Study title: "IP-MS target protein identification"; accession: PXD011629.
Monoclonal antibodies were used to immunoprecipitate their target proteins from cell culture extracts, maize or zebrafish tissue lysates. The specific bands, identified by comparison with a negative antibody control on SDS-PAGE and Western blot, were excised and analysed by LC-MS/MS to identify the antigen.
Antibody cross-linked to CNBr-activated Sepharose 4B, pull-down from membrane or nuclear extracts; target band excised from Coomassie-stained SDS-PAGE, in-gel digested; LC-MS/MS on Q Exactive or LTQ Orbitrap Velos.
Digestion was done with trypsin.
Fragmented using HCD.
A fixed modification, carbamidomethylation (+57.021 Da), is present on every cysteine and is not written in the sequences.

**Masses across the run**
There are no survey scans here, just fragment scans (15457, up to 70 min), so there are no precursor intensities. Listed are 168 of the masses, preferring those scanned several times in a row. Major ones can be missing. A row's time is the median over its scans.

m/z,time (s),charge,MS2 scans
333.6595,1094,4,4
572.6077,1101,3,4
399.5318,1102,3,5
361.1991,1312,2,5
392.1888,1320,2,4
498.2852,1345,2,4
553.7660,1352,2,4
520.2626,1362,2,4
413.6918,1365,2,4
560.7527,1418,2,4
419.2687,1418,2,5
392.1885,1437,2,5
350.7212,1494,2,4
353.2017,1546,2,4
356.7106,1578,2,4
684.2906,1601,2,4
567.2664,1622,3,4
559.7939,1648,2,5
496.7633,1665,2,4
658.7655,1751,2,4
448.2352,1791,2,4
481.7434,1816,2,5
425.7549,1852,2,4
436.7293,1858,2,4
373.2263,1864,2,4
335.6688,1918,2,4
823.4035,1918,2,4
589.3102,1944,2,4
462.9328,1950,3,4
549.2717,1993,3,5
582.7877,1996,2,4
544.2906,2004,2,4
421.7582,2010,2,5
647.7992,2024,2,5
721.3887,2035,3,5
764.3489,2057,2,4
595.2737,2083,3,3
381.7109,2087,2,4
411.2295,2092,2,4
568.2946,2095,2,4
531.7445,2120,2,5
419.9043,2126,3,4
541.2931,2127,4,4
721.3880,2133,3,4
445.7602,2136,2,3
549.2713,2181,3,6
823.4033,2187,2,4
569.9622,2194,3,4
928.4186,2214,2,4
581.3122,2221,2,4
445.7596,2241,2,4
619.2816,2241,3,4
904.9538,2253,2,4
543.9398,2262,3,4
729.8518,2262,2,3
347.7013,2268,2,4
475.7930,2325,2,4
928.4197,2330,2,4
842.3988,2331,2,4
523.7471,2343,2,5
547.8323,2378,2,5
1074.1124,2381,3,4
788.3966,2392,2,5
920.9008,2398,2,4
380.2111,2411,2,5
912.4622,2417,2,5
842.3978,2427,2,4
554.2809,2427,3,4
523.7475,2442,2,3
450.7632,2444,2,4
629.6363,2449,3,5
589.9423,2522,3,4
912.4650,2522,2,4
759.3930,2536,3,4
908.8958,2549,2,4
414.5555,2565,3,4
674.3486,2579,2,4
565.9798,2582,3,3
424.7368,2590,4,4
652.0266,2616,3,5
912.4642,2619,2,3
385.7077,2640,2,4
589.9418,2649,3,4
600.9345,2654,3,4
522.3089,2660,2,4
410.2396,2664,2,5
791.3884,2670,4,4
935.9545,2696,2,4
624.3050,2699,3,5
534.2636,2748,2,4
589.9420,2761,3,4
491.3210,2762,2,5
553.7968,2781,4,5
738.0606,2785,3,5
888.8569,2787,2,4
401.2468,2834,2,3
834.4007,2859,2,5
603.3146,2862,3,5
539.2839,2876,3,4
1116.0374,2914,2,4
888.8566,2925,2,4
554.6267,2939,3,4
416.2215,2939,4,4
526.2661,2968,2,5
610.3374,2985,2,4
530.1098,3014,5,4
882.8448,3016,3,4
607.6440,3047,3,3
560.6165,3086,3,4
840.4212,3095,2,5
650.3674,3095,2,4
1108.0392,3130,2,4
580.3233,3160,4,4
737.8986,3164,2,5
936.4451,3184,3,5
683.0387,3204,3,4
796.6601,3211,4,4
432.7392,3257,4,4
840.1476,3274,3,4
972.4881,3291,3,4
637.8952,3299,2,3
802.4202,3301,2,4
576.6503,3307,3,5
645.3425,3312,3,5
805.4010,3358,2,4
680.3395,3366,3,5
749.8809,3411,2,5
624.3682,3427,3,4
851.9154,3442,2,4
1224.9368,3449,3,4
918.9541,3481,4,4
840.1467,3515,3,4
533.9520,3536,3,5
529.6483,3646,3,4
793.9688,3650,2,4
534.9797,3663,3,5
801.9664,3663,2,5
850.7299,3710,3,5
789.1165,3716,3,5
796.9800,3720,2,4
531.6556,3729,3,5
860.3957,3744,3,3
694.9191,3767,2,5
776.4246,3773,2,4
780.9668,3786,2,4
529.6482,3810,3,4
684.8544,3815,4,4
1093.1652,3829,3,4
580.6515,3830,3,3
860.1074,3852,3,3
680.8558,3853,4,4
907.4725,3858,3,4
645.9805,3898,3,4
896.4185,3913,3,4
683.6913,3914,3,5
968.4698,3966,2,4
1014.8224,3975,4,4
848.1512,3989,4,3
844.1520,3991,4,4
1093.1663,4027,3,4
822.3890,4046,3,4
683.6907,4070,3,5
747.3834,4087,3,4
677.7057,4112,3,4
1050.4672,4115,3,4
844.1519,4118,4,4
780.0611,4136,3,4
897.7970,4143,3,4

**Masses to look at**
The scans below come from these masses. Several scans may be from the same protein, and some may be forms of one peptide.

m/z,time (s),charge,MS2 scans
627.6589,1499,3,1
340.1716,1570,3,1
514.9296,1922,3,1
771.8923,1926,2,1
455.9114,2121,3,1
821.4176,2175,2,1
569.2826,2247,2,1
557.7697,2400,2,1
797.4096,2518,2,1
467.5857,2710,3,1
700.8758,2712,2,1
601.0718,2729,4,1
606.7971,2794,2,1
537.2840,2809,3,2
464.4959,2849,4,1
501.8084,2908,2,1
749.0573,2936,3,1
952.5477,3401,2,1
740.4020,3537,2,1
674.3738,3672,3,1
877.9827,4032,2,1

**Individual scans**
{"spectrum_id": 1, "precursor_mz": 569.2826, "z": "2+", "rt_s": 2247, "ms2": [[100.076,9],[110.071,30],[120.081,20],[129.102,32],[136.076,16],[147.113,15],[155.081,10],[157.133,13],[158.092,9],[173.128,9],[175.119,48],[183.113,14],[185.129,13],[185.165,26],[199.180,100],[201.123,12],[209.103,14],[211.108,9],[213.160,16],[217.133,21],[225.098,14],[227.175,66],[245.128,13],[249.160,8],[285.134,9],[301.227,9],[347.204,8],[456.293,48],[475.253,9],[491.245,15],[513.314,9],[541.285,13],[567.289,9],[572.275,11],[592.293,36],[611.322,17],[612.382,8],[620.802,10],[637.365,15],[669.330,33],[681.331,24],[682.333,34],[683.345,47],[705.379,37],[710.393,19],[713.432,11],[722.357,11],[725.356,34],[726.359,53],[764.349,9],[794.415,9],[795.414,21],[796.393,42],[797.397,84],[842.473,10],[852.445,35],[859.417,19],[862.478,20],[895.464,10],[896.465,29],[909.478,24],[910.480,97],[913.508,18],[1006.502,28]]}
Peak identities: 147.11 = y1+; 491.25 = y4+; 592.29 = y5+; 705.38 = y6+; 852.45 = y7+; 475.25 = y8++; 129.10 = y1-H2O+; 120.08 = immonium F
Assignment: MGPFLTSQEK (90%)
Probable co-eluting peptide: LIIAGTSAYAR/2 at m/z 568.33, with 175.12 = y1+; 227.18 = b2+; 567.29 = y5+; 725.36 = y7+; 796.39 = y8+; 909.48 = y9+

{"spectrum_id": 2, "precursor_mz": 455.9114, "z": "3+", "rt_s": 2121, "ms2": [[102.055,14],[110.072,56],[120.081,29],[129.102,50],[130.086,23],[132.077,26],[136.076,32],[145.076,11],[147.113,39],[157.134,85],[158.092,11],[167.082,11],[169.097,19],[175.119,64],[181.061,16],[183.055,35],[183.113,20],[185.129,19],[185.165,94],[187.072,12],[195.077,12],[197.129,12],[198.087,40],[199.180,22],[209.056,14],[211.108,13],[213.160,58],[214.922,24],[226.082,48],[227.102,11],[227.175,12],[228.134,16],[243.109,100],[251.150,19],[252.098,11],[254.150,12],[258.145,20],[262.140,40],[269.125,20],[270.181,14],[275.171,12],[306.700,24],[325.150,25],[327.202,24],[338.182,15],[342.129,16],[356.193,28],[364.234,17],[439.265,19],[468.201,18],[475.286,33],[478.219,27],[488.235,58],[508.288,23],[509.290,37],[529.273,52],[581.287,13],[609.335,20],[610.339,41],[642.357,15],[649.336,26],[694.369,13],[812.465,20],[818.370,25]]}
Peak identities: 147.11 = y1+; 262.14 = y2+; 488.24 = y4+; 818.37 = y7+; 478.22 = y8++; 185.13 = b2+; 129.10 = y1-H2O+; 130.09 = y1-NH3+; 157.13 = a2+; 342.13 = internal-PED; 364.23 = internal-LLH; 468.20 = internal-LHCG; 102.06 = immonium E; 110.07 = immonium H
Assignment: AILLHCGIPEDK (99%)

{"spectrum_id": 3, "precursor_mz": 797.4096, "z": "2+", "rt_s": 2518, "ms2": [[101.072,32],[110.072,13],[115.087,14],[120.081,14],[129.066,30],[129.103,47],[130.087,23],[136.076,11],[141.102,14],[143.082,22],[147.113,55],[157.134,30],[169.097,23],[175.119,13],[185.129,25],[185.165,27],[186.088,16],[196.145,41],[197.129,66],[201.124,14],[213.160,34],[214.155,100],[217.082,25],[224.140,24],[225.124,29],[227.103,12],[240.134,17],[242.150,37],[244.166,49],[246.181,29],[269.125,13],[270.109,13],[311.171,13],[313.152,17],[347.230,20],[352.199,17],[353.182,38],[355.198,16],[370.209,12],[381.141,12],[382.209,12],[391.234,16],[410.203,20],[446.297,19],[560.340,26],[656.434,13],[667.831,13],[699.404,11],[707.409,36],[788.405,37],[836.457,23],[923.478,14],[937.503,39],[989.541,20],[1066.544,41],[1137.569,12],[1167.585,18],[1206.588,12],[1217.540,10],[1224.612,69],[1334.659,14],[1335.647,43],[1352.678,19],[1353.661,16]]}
Peak identities: 147.11 = y1+; 246.18 = y2+; 446.30 = y4+; 560.34 = y5+; 707.41 = y6+; 836.46 = y7+; 937.50 = y8+; 1066.54 = y9+; 1167.59 = y10+; 1224.61 = y11+; 1352.68 = y12+; 242.15 = b2+; 370.21 = b3+; 129.10 = y1-H2O+; 130.09 = y1-NH3+; 1334.66 = y12-H2O+; 1335.65 = y12-NH3+; 667.83 = y12-H2O++; 224.14 = b2-H2O+; 225.12 = b2-NH3+; 352.20 = b3-H2O+; 353.18 = b3-NH3+; 410.20 = b4-NH3+; 1217.54 = b11-H2O+; 101.07 = a1+; 214.16 = a2+; 788.41 = precursor-H2O++; 185.17 = internal-LV-CO; 186.09 = internal-QG; 201.12 = internal-SL; 213.16 = internal-LV; 120.08 = immonium F
Assignment: QIQGTETEFNSLVK (99%)

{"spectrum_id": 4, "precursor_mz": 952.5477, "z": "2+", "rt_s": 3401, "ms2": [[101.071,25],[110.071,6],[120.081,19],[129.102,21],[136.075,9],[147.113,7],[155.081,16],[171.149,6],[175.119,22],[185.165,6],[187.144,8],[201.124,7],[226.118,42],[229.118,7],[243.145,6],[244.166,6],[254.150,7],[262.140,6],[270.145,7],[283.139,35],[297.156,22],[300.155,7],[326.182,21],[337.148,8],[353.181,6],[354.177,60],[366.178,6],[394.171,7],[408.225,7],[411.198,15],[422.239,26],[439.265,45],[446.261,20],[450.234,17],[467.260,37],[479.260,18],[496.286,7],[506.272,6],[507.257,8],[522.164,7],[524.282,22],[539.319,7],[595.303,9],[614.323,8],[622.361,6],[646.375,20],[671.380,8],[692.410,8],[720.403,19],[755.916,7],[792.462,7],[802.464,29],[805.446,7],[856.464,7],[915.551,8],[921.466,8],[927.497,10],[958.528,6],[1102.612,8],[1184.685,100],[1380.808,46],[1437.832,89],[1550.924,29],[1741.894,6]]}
Peak identities: 147.11 = y1+; 262.14 = y2+; 446.26 = y4+; 646.38 = y6+; 802.46 = y8+; 915.55 = y9+; 1184.69 = y12+; 1380.81 = y14+; 1437.83 = y15+; 1550.92 = y16+; 155.08 = b2+; 283.14 = b3+; 354.18 = b4+; 467.26 = b5+; 524.28 = b6+; 720.40 = b8+; 129.10 = y1-H2O+; 337.15 = b4-NH3+; 450.23 = b5-NH3+; 506.27 = b6-H2O+; 507.26 = b6-NH3+; 326.18 = a4+; 439.27 = a5+; 496.29 = a6+; 692.41 = a8+; 201.12 = internal-SI; 226.12 = internal-PQ; 229.12 = internal-ID; 254.15 = internal-GPV; 270.15 = internal-PTA; 297.16 = internal-PQA; 300.16 = internal-AID; 539.32 = internal-PTAIGV; 101.07 = immonium Q
Assignment: GPQALGPVPTAIGVSIAIDK (99%)

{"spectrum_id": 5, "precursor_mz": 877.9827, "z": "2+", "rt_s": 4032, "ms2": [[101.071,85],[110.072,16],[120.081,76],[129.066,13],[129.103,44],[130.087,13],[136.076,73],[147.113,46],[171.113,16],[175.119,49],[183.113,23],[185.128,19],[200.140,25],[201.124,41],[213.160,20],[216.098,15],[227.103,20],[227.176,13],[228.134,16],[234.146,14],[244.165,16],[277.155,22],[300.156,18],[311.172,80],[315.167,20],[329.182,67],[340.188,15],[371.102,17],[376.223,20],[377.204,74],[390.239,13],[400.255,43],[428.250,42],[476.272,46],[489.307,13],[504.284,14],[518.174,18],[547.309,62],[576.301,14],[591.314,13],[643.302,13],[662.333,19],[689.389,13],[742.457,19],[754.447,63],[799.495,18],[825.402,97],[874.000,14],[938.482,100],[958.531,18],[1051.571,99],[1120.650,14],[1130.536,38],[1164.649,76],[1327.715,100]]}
Peak identities: 147.11 = y1+; 377.20 = y3+; 476.27 = y4+; 547.31 = y5+; 662.33 = y6+; 825.40 = y7+; 938.48 = y8+; 1051.57 = y9+; 1164.65 = y10+; 1327.72 = y11+; 201.12 = b2+; 329.18 = b3+; 428.25 = b4+; 591.31 = b5+; 129.10 = y1-H2O+; 130.09 = y1-NH3+; 183.11 = b2-H2O+; 311.17 = b3-H2O+; 400.26 = a4+; 171.11 = internal-AV; 200.14 = internal-QV-CO; 216.10 = internal-SQ; 227.18 = internal-II; 228.13 = internal-QV; 277.16 = internal-YI; 315.17 = internal-SQV; 376.22 = internal-VYI; 390.24 = internal-YII; 489.31 = internal-VYII; 504.28 = internal-QVYI; 101.07 = immonium Q; 136.08 = immonium Y
Assignment: LSQVYIILYDAVTEK (99%)

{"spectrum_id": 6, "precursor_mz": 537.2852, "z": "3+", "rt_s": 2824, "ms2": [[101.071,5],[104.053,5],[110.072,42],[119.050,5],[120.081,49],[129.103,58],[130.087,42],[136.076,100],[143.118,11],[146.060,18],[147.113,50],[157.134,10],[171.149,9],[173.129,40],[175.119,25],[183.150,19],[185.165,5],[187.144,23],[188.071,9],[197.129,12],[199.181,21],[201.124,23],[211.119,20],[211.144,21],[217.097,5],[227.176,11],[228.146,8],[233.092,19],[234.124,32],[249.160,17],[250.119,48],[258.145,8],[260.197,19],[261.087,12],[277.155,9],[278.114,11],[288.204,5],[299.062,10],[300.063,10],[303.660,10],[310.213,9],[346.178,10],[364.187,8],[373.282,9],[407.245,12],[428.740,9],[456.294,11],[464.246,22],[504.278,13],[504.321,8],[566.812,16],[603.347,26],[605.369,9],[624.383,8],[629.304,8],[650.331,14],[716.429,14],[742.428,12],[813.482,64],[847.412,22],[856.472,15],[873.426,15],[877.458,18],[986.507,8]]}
Peak identities: 147.11 = y1+; 260.20 = y2+; 373.28 = y3+; 187.14 = y3++; 504.32 = y4+; 605.37 = y5+; 742.43 = y6+; 856.47 = y7+; 428.74 = y7++; 566.81 = y9++; 278.11 = b2+; 129.10 = y1-H2O+; 130.09 = y1-NH3+; 261.09 = b2-NH3+; 250.12 = a2+; 346.18 = internal-TML; 364.19 = internal-YSI; 504.28 = internal-IYLN; 104.05 = immonium M; 110.07 = immonium H; 136.08 = immonium Y
Assignment: NYSIYLNHTMLLK (99%)

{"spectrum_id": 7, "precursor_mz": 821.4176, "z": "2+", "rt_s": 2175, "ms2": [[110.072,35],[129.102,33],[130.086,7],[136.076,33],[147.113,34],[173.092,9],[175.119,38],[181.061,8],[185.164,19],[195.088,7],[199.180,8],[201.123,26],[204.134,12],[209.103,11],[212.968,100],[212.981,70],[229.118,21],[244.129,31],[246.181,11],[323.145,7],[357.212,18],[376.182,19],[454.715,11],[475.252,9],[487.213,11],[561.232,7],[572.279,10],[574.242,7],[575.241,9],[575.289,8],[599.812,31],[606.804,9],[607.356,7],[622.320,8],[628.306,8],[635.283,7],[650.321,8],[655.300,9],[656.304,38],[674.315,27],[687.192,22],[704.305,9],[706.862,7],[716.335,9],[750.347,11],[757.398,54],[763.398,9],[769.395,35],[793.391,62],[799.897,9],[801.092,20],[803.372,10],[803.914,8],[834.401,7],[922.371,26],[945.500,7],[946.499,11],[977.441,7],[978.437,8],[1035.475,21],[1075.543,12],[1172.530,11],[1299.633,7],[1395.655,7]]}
Peak identities: 147.11 = y1+; 204.13 = y2+; 376.18 = y4+; 475.25 = y5+; 622.32 = y6+; 834.40 = y8+; 1035.48 = y11+; 1172.53 = y12+; 173.09 = b2+; 244.13 = b3+; 357.21 = b4+; 607.36 = b6+; 129.10 = y1-H2O+; 130.09 = y1-NH3+; 575.29 = b12-H2O++; 110.07 = immonium H
Assignment: TAAILHGGSPDFVGN(deam)GK (95%)

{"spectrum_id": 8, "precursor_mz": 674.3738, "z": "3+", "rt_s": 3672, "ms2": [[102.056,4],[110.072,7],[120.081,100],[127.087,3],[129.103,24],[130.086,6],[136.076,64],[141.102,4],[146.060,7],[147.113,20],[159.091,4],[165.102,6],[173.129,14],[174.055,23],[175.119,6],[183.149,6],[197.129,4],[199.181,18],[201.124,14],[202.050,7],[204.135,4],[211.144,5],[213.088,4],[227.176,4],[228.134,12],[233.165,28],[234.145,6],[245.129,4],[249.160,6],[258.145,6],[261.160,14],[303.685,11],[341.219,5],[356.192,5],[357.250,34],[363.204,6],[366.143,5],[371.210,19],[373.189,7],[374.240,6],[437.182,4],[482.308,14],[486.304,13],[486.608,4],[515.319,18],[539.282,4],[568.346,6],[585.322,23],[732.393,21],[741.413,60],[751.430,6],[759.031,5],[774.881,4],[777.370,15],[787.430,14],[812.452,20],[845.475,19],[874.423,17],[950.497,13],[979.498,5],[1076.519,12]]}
Peak identities: 147.11 = y1+; 204.14 = y2+; 374.24 = y4+; 787.43 = y8+; 950.50 = y9+; 228.13 = b2+; 341.22 = b3+; 568.35 = b5+; 129.10 = y1-H2O+; 130.09 = y1-NH3+; 136.08 = immonium Y
Assignment: VQLNIIGGYIYLDNAAVGK (90%)

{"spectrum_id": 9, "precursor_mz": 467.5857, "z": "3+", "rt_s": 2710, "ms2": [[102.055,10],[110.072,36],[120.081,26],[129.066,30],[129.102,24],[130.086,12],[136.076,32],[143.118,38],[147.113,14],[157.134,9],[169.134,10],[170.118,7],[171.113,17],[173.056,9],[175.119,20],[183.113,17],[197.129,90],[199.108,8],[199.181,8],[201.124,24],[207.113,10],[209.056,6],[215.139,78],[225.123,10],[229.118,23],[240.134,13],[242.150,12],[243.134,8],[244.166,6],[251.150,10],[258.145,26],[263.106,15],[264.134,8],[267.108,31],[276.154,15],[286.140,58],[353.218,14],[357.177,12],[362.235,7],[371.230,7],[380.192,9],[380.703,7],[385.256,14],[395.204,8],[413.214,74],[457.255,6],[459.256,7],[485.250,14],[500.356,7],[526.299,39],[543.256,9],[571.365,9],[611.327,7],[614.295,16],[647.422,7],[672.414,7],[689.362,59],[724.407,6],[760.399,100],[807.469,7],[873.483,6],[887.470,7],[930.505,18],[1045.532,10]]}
Peak identities: 147.11 = y1+; 276.15 = y2+; 413.21 = y3+; 207.11 = y3++; 526.30 = y4+; 689.36 = y5+; 760.40 = y6+; 380.70 = y6++; 873.48 = y7+; 930.51 = y8+; 1045.53 = y9+; 243.13 = b2+; 129.10 = y1-H2O+; 130.09 = y1-NH3+; 258.15 = y2-H2O+; 395.20 = y3-H2O+; 225.12 = b2-H2O+; 102.06 = a1+; 215.14 = a2+; 143.12 = internal-GL-CO; 171.11 = internal-GL; 173.06 = internal-DG; 201.12 = internal-LD-CO; 229.12 = internal-LD; 242.15 = internal-GLA; 251.15 = internal-IH; 267.11 = internal-HE; 286.14 = internal-LDG; 357.18 = internal-DGLA; 380.19 = internal-IHE; 485.25 = internal-AYIH; 543.26 = internal-YIHE; 110.07 = immonium H; 136.08 = immonium Y
Assignment: EILDGLAYIHEK (99%)

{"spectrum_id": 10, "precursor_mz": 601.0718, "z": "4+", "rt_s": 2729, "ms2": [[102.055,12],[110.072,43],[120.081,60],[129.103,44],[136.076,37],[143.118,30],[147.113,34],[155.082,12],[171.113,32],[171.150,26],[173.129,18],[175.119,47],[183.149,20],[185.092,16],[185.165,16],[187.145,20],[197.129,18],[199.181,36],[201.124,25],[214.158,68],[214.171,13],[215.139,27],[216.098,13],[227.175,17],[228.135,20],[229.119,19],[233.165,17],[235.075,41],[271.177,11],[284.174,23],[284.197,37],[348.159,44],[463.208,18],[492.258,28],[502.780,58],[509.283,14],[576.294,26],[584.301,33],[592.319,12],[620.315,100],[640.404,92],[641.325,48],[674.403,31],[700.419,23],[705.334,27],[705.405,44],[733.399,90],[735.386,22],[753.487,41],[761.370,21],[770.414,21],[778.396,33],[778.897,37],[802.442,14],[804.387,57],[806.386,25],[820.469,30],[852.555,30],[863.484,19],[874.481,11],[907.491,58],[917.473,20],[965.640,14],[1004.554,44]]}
Peak identities: 147.11 = y1+; 284.17 = y2+; 770.41 = y7+; 592.32 = y10++; 778.40 = y14++; 492.26 = b4+; 620.32 = b5+; 733.40 = b6+; 129.10 = y1-H2O+; 641.33 = y11-NH3++; 705.41 = a6+; 110.07 = immonium H; 136.08 = immonium Y; 778.90 = y14++ M+1
Assignment: RYTAQLLSGLDYLHSNSVVHK (90%)

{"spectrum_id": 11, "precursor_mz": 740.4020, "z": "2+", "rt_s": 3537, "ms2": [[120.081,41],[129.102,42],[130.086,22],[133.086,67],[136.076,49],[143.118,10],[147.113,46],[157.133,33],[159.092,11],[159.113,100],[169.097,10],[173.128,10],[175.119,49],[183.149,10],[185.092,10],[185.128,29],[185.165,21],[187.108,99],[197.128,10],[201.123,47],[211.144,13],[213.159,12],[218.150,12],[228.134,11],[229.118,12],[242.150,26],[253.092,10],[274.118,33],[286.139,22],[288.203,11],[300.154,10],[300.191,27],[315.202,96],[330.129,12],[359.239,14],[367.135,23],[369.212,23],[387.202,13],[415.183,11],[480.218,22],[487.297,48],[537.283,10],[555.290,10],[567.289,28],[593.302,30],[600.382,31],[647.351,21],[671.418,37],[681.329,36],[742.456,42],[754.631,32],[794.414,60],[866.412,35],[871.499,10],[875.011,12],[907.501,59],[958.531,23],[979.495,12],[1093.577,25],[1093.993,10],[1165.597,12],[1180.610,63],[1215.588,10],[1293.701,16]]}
Peak identities: 147.11 = y1+; 218.15 = y2+; 315.20 = y3+; 567.29 = y5+; 681.33 = y6+; 794.41 = y7+; 907.50 = y8+; 1093.58 = y9+; 1180.61 = y10+; 1293.70 = y11+; 647.35 = y11++; 187.11 = b2+; 300.19 = b3+; 1165.60 = b10+; 129.10 = y1-H2O+; 130.09 = y1-NH3+; 201.12 = y2-NH3+; 169.10 = b2-H2O+; 369.21 = b4-H2O+; 555.29 = b5-H2O+; 159.11 = a2+; 185.17 = internal-VI-CO; 213.16 = internal-VI; 228.13 = internal-LN; 253.09 = internal-HD; 274.12 = internal-SW; 367.14 = internal-NHD; 387.20 = internal-ISW; 480.22 = internal-LNHD; 159.09 = immonium W
Assignment: SVISWLLNHDPAK (99%)

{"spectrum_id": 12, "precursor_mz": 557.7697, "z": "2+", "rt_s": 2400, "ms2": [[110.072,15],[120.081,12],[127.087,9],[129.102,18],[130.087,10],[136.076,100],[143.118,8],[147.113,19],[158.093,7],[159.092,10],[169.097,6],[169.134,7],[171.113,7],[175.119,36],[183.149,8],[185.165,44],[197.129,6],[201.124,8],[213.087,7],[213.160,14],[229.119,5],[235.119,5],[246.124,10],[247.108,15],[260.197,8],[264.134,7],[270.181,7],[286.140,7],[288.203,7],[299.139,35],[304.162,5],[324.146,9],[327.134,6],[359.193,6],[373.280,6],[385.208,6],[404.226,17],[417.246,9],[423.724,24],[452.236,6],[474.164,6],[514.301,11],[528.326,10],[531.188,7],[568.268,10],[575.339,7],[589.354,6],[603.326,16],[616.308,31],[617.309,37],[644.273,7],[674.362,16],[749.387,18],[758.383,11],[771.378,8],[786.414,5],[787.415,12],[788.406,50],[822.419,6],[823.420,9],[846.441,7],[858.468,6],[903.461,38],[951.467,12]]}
Peak identities: 175.12 = y1+; 304.16 = y2+; 417.25 = y3+; 603.33 = y4+; 674.36 = y5+; 788.41 = y6+; 951.47 = y7+; 327.13 = b2+; 158.09 = y1-NH3+; 771.38 = y6-NH3+; 299.14 = a2+; 136.08 = immonium Y; 159.09 = immonium W
Assignment: YYNAWIER (99%)
Probable co-eluting peptide: VLGPCSEILK/2 at m/z 558.31, with 147.11 = y1+; 213.16 = b2+; 260.20 = y2+; 270.18 = b3+; 373.28 = y3+; 589.35 = y5+; 749.39 = y6+; 846.44 = y7+; 903.46 = y8+

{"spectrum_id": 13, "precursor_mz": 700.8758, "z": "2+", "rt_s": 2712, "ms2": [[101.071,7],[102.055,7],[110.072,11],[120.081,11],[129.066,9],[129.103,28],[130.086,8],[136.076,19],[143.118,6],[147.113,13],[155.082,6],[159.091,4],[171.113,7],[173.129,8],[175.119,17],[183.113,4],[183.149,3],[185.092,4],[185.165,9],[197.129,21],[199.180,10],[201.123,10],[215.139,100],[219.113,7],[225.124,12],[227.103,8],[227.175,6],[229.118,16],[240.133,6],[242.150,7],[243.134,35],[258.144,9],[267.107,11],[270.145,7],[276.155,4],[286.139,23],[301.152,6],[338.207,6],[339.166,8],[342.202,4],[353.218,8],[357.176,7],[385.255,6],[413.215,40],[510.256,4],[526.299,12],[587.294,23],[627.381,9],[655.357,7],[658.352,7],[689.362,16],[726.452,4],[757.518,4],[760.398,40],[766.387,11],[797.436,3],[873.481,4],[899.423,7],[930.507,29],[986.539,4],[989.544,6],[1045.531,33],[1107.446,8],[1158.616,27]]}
Same neutral mass as scan 9, at another charge and at about the same time. The peaks in common include scan 9's y2+, y3+, y4+, y5+, y6+, y7+, y8+ and y9+.
Peak identities: 147.11 = y1+; 276.16 = y2+; 413.22 = y3+; 526.30 = y4+; 689.36 = y5+; 760.40 = y6+; 873.48 = y7+; 930.51 = y8+; 1045.53 = y9+; 1158.62 = y10+; 243.13 = b2+; 129.10 = y1-H2O+; 130.09 = y1-NH3+; 258.14 = y2-H2O+; 225.12 = b2-H2O+; 338.21 = b3-H2O+; 510.26 = b5-H2O+; 102.06 = a1+; 215.14 = a2+; 143.12 = internal-GL-CO; 171.11 = internal-GL; 199.18 = internal-IL-CO; 201.12 = internal-LD-CO; 227.18 = internal-IL; 229.12 = internal-LD; 242.15 = internal-GLA; 267.11 = internal-HE; 286.14 = internal-LDG; 342.20 = internal-ILD; 357.18 = internal-DGLA; 110.07 = immonium H; 136.08 = immonium Y
Assignment: EILDGLAYIHEK (99%)

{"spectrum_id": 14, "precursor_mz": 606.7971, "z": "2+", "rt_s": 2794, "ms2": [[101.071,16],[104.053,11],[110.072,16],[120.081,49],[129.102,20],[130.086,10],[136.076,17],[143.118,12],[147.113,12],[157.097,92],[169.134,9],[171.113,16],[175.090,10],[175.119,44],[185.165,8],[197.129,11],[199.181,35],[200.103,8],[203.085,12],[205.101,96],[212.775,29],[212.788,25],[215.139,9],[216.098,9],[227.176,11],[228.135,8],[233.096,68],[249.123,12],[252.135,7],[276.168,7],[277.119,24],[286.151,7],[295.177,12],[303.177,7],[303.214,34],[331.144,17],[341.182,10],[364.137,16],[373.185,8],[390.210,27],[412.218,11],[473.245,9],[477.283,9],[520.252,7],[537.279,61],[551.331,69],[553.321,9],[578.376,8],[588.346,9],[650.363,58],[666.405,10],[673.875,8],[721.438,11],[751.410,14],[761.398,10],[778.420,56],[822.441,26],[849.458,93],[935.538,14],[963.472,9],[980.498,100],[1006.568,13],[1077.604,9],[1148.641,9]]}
Peak identities: 175.12 = y1+; 303.18 = y2+; 390.21 = y3+; 537.28 = y4+; 650.36 = y5+; 778.42 = y6+; 849.46 = y7+; 980.50 = y8+; 233.10 = b2+; 364.14 = b3+; 286.15 = y2-NH3+; 373.19 = y3-NH3+; 520.25 = y4-NH3+; 761.40 = y6-NH3+; 963.47 = y8-NH3+; 205.10 = a2+; 175.09 = internal-MA-CO; 200.10 = internal-AQ; 203.09 = internal-MA; 216.10 = internal-SQ; 331.14 = internal-MAQ; 101.07 = immonium Q; 104.05 = immonium M; 120.08 = immonium F
Assignment: TMMAQIFSQR (99%)

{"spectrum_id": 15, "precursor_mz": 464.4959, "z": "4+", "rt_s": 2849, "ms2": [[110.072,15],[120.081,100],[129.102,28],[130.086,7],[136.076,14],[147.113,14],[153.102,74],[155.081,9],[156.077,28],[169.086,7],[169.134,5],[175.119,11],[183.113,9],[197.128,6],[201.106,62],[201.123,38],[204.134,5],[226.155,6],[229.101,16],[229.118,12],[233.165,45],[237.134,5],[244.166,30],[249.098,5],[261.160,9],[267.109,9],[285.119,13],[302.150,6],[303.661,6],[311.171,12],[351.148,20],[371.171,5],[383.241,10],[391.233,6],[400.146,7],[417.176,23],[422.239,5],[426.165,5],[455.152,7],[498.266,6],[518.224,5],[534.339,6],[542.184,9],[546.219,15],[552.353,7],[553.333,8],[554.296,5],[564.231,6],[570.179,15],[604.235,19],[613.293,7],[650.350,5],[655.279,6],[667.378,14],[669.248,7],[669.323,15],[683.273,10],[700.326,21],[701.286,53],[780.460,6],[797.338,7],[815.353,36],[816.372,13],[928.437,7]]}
Peak identities: 147.11 = y1+; 383.24 = y3+; 498.27 = y4+; 613.29 = y5+; 700.33 = y6+; 815.35 = y7+; 928.44 = y8+; 229.12 = b2+; 553.33 = b5+; 667.38 = b6+; 780.46 = b7+; 129.10 = y1-H2O+; 130.09 = y1-NH3+; 797.34 = y7-H2O+; 650.35 = b6-NH3+; 201.12 = a2+; 311.17 = internal-PVN; 455.15 = internal-SDDH; 110.07 = immonium H; 120.08 = immonium F
Assignment: DLKPVNIFLDSDDHVK (99%)

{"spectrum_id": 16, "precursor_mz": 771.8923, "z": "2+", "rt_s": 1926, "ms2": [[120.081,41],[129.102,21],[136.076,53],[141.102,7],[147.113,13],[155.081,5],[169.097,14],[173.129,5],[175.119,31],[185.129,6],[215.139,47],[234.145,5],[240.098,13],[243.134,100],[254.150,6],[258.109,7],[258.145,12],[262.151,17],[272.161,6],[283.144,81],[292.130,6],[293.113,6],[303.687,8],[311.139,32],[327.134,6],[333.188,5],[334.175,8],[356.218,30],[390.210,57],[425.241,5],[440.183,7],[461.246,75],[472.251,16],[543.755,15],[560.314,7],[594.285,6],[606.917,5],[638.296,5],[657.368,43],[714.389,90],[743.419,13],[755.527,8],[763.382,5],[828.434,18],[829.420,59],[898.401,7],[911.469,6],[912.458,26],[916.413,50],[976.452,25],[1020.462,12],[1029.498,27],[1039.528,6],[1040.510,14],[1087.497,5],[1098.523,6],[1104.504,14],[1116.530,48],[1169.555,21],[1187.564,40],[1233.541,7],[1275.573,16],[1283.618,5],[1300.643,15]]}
Peak identities: 147.11 = y1+; 234.15 = y2+; 472.25 = y4+; 916.41 = y8+; 1029.50 = y9+; 1116.53 = y10+; 1187.56 = y11+; 594.29 = y11++; 1300.64 = y12+; 243.13 = b2+; 356.22 = b3+; 129.10 = y1-H2O+; 898.40 = y8-H2O+; 1098.52 = y10-H2O+; 1169.56 = y11-H2O+; 1283.62 = y12-NH3+; 215.14 = a2+; 763.38 = precursor-NH3++; 254.15 = internal-IAS-H2O; 272.16 = internal-IAS
Assignment: LEIASLSNQDHTSK (99%)
Probable co-eluting peptide: FYEQM(ox)NGPVAGASR/2 at m/z 771.85, with 175.12 = y1+; 262.15 = y2+; 311.14 = b2+; 333.19 = y3+; 390.21 = y4+; 440.18 = b3+; 461.25 = y5+; 560.31 = y6+; 657.37 = y7+; 714.39 = y8+; 828.43 = y9+

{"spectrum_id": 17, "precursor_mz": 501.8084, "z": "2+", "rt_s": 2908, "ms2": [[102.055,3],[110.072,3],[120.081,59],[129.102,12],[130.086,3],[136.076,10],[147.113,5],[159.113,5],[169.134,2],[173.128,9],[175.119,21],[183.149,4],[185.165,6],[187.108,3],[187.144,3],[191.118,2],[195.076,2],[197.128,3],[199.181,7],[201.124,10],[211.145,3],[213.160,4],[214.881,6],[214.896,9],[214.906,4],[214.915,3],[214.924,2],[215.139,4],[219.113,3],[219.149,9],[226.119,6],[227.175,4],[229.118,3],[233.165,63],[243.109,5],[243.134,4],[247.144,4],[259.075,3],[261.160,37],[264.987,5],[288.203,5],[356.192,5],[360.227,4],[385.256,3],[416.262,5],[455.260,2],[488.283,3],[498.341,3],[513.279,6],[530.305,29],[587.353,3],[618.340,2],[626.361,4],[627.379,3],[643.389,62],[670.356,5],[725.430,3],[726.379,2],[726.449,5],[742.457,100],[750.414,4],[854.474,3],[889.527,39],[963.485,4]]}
Peak identities: 175.12 = y1+; 288.20 = y2+; 416.26 = y3+; 530.31 = y4+; 643.39 = y5+; 742.46 = y6+; 889.53 = y7+; 261.16 = b2+; 360.23 = b3+; 587.35 = b5+; 513.28 = y4-NH3+; 626.36 = y5-NH3+; 725.43 = y6-NH3+; 233.17 = a2+; 185.17 = internal-VL-CO; 213.16 = internal-VL; 219.15 = internal-FV-CO; 243.11 = internal-NQ; 247.14 = internal-FV; 356.19 = internal-LNQ; 455.26 = internal-VLNQ; 120.08 = immonium F
Assignment: IFVLNQLR (99%)

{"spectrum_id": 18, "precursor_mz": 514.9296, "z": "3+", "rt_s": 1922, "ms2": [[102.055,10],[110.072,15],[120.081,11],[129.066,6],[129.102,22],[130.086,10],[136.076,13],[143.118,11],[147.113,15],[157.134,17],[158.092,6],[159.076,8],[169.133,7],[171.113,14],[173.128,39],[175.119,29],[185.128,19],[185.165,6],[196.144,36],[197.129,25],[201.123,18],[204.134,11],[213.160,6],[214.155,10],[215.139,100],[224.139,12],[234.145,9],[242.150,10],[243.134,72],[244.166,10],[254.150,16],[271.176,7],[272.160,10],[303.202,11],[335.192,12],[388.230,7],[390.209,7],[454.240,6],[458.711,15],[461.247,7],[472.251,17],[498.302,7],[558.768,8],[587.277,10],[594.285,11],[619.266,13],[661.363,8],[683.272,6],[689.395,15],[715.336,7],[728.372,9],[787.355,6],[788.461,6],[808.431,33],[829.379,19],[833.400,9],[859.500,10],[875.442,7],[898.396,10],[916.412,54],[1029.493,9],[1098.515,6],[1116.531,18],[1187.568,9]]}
The same neutral mass as scan 16, in a different charge state and at about the same time. Recurring here: that scan's y1+, y2+, y4+, y8+, y9+, y10+, y11+ and y11++.
Peak identities: 147.11 = y1+; 234.15 = y2+; 335.19 = y3+; 472.25 = y4+; 587.28 = y5+; 715.34 = y6+; 829.38 = y7+; 916.41 = y8+; 458.71 = y8++; 1029.49 = y9+; 1116.53 = y10+; 558.77 = y10++; 1187.57 = y11+; 594.29 = y11++; 243.13 = b2+; 129.10 = y1-H2O+; 130.09 = y1-NH3+; 454.24 = y4-H2O+; 898.40 = y8-H2O+; 1098.52 = y10-H2O+; 215.14 = a2+; 157.13 = internal-IA-CO; 159.08 = internal-AS; 173.13 = internal-SL-CO; 185.13 = internal-IA; 201.12 = internal-SL; 254.15 = internal-IAS-H2O; 272.16 = internal-IAS; 102.06 = immonium E; 110.07 = immonium H
Assignment: LEIASLSNQDHTSK (99%)

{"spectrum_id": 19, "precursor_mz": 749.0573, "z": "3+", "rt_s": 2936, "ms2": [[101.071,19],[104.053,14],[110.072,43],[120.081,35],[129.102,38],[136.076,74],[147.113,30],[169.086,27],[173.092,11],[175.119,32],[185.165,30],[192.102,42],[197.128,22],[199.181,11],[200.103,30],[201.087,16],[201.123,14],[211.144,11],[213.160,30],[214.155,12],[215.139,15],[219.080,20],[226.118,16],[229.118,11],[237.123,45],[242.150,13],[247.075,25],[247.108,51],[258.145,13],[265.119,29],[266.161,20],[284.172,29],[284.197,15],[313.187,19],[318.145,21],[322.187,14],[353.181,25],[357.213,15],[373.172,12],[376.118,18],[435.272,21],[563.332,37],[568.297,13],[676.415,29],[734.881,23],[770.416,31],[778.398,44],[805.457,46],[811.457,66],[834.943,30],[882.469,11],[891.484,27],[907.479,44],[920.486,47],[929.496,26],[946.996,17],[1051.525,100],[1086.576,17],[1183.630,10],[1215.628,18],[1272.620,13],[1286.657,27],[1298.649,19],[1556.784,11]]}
Relative to scan 10, this peptide measures about 156.11 Da lighter. Shared peaks include that scan's y1+, y2+, y7+ and y14++.
Peak identities: 147.11 = y1+; 284.17 = y2+; 770.42 = y7+; 907.48 = y8+; 1183.63 = y10+; 1298.65 = y11+; 734.88 = y13++; 778.40 = y14++; 834.94 = y15++; 891.48 = y16++; 265.12 = b2+; 129.10 = y1-H2O+; 266.16 = y2-H2O+; 882.47 = y16-H2O++; 947.00 = y17-NH3++; 247.11 = b2-H2O+; 318.15 = b3-H2O+; 237.12 = a2+; 258.15 = internal-LSG; 313.19 = internal-AQL; 373.17 = internal-SGLD; 101.07 = immonium Q; 110.07 = immonium H; 136.08 = immonium Y
Assignment: YTAQLLSGLDYLHSNSVVHK (99%)

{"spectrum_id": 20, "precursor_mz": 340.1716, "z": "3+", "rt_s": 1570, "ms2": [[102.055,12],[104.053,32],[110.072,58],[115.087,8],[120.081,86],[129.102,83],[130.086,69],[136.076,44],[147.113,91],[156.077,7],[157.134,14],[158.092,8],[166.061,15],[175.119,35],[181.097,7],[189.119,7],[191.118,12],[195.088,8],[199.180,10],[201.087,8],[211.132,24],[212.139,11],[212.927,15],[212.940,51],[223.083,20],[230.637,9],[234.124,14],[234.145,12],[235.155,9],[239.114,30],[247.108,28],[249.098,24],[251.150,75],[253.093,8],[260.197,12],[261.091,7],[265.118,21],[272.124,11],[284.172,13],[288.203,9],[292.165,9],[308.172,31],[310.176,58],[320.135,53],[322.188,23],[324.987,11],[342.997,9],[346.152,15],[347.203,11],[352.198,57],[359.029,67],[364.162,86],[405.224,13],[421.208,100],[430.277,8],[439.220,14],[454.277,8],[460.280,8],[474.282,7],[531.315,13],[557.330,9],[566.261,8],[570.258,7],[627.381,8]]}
Peak identities: 147.11 = y1+; 310.18 = y2+; 439.22 = y3+; 570.26 = y4+; 251.15 = b2+; 352.20 = b3+; 129.10 = y1-H2O+; 130.09 = y1-NH3+; 292.17 = y2-H2O+; 421.21 = y3-H2O+; 102.06 = immonium E; 104.05 = immonium M; 110.07 = immonium H; 136.08 = immonium Y
Assignment: IHTPMEYK (99%)

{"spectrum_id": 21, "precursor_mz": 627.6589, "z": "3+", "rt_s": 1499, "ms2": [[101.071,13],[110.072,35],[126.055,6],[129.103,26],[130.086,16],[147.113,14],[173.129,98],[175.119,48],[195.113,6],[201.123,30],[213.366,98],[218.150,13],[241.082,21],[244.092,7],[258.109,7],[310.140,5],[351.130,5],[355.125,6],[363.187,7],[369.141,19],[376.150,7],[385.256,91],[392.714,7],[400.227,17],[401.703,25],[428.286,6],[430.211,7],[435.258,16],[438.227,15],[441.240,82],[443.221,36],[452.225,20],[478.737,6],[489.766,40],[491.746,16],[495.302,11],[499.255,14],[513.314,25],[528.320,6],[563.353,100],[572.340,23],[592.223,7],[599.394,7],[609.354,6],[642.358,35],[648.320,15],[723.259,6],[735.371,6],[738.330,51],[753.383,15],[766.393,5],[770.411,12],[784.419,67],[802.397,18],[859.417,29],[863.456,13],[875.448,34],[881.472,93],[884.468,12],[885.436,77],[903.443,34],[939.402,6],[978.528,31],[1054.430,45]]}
Peak identities: 147.11 = y1+; 218.15 = y2+; 428.29 = y4+; 572.34 = y6+; 784.42 = y8+; 392.71 = y8++; 881.47 = y9+; 441.24 = y9++; 978.53 = y10+; 489.77 = y10++; 648.32 = b6+; 802.40 = b8+; 401.70 = b8++; 903.44 = b9+; 452.23 = b9++; 129.10 = y1-H2O+; 130.09 = y1-NH3+; 201.12 = y2-NH3+; 863.46 = y9-H2O+; 885.44 = b9-H2O+; 443.22 = b9-H2O++; 491.75 = b10-H2O++; 859.42 = b18-NH3++; 875.45 = a9+; 195.11 = internal-PP; 310.14 = internal-PPD; 110.07 = immonium H
Assignment: HERPAGPGTPPPDSGPLAK (99%)
Probable co-eluting peptide: SIDSNPYDTDK/2 at m/z 627.78, with 363.19 = y3+; 738.33 = y6+; 939.40 = y8+; 1054.43 = y9+

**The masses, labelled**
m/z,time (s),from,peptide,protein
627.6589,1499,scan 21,HERPAGPGTPPPDSGPLAK,EIF2AK4
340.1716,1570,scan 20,IHTPMEYK,IDH3B
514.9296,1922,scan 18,LEIASLSNQDHTSK,EIF2AK4
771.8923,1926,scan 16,LEIASLSNQDHTSK,EIF2AK4
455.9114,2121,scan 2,AILLHCGIPEDK,EIF2AK4
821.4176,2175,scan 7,TAAILHGGSPDFVGN(deam)GK,EIF2AK4
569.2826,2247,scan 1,MGPFLTSQEK,EIF2AK4
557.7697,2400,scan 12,YYNAWIER,EIF2AK4
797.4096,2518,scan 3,QIQGTETEFNSLVK,EIF2AK4
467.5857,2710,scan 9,EILDGLAYIHEK,EIF2AK4
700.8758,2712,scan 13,EILDGLAYIHEK,EIF2AK4
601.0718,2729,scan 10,RYTAQLLSGLDYLHSNSVVHK,EIF2AK4
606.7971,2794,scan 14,TMMAQIFSQR,EIF2AK4
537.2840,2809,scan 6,NYSIYLNHTMLLK,EIF2AK4
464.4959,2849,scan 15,DLKPVNIFLDSDDHVK,EIF2AK4
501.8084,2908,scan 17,IFVLNQLR,EIF2AK4
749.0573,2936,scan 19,YTAQLLSGLDYLHSNSVVHK,EIF2AK4
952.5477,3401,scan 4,GPQALGPVPTAIGVSIAIDK,EIF2AK4
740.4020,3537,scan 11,SVISWLLNHDPAK,EIF2AK4
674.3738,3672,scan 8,VQLNIIGGYIYLDNAAVGK,PEX3
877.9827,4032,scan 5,LSQVYIILYDAVTEK,EIF2AK4

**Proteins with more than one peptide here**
- Scans 1, 2, 3, 4, 5, 6, 7, 9, 10, 11, 12, 13, 14, 15, 16, 17, 18, 19 and 21: 17 peptides of eIF-2-alpha kinase GCN2 (EIF2AK4, Q9P2K8, Homo sapiens). These scans cover residues 201-214, 222-238, 321-330, 339-352, 404-424, 651-677, 831-842, 848-863, 948-955, 976-988, 1029-1038, 1195-1234 and 1361-1380 of its 1649 residues.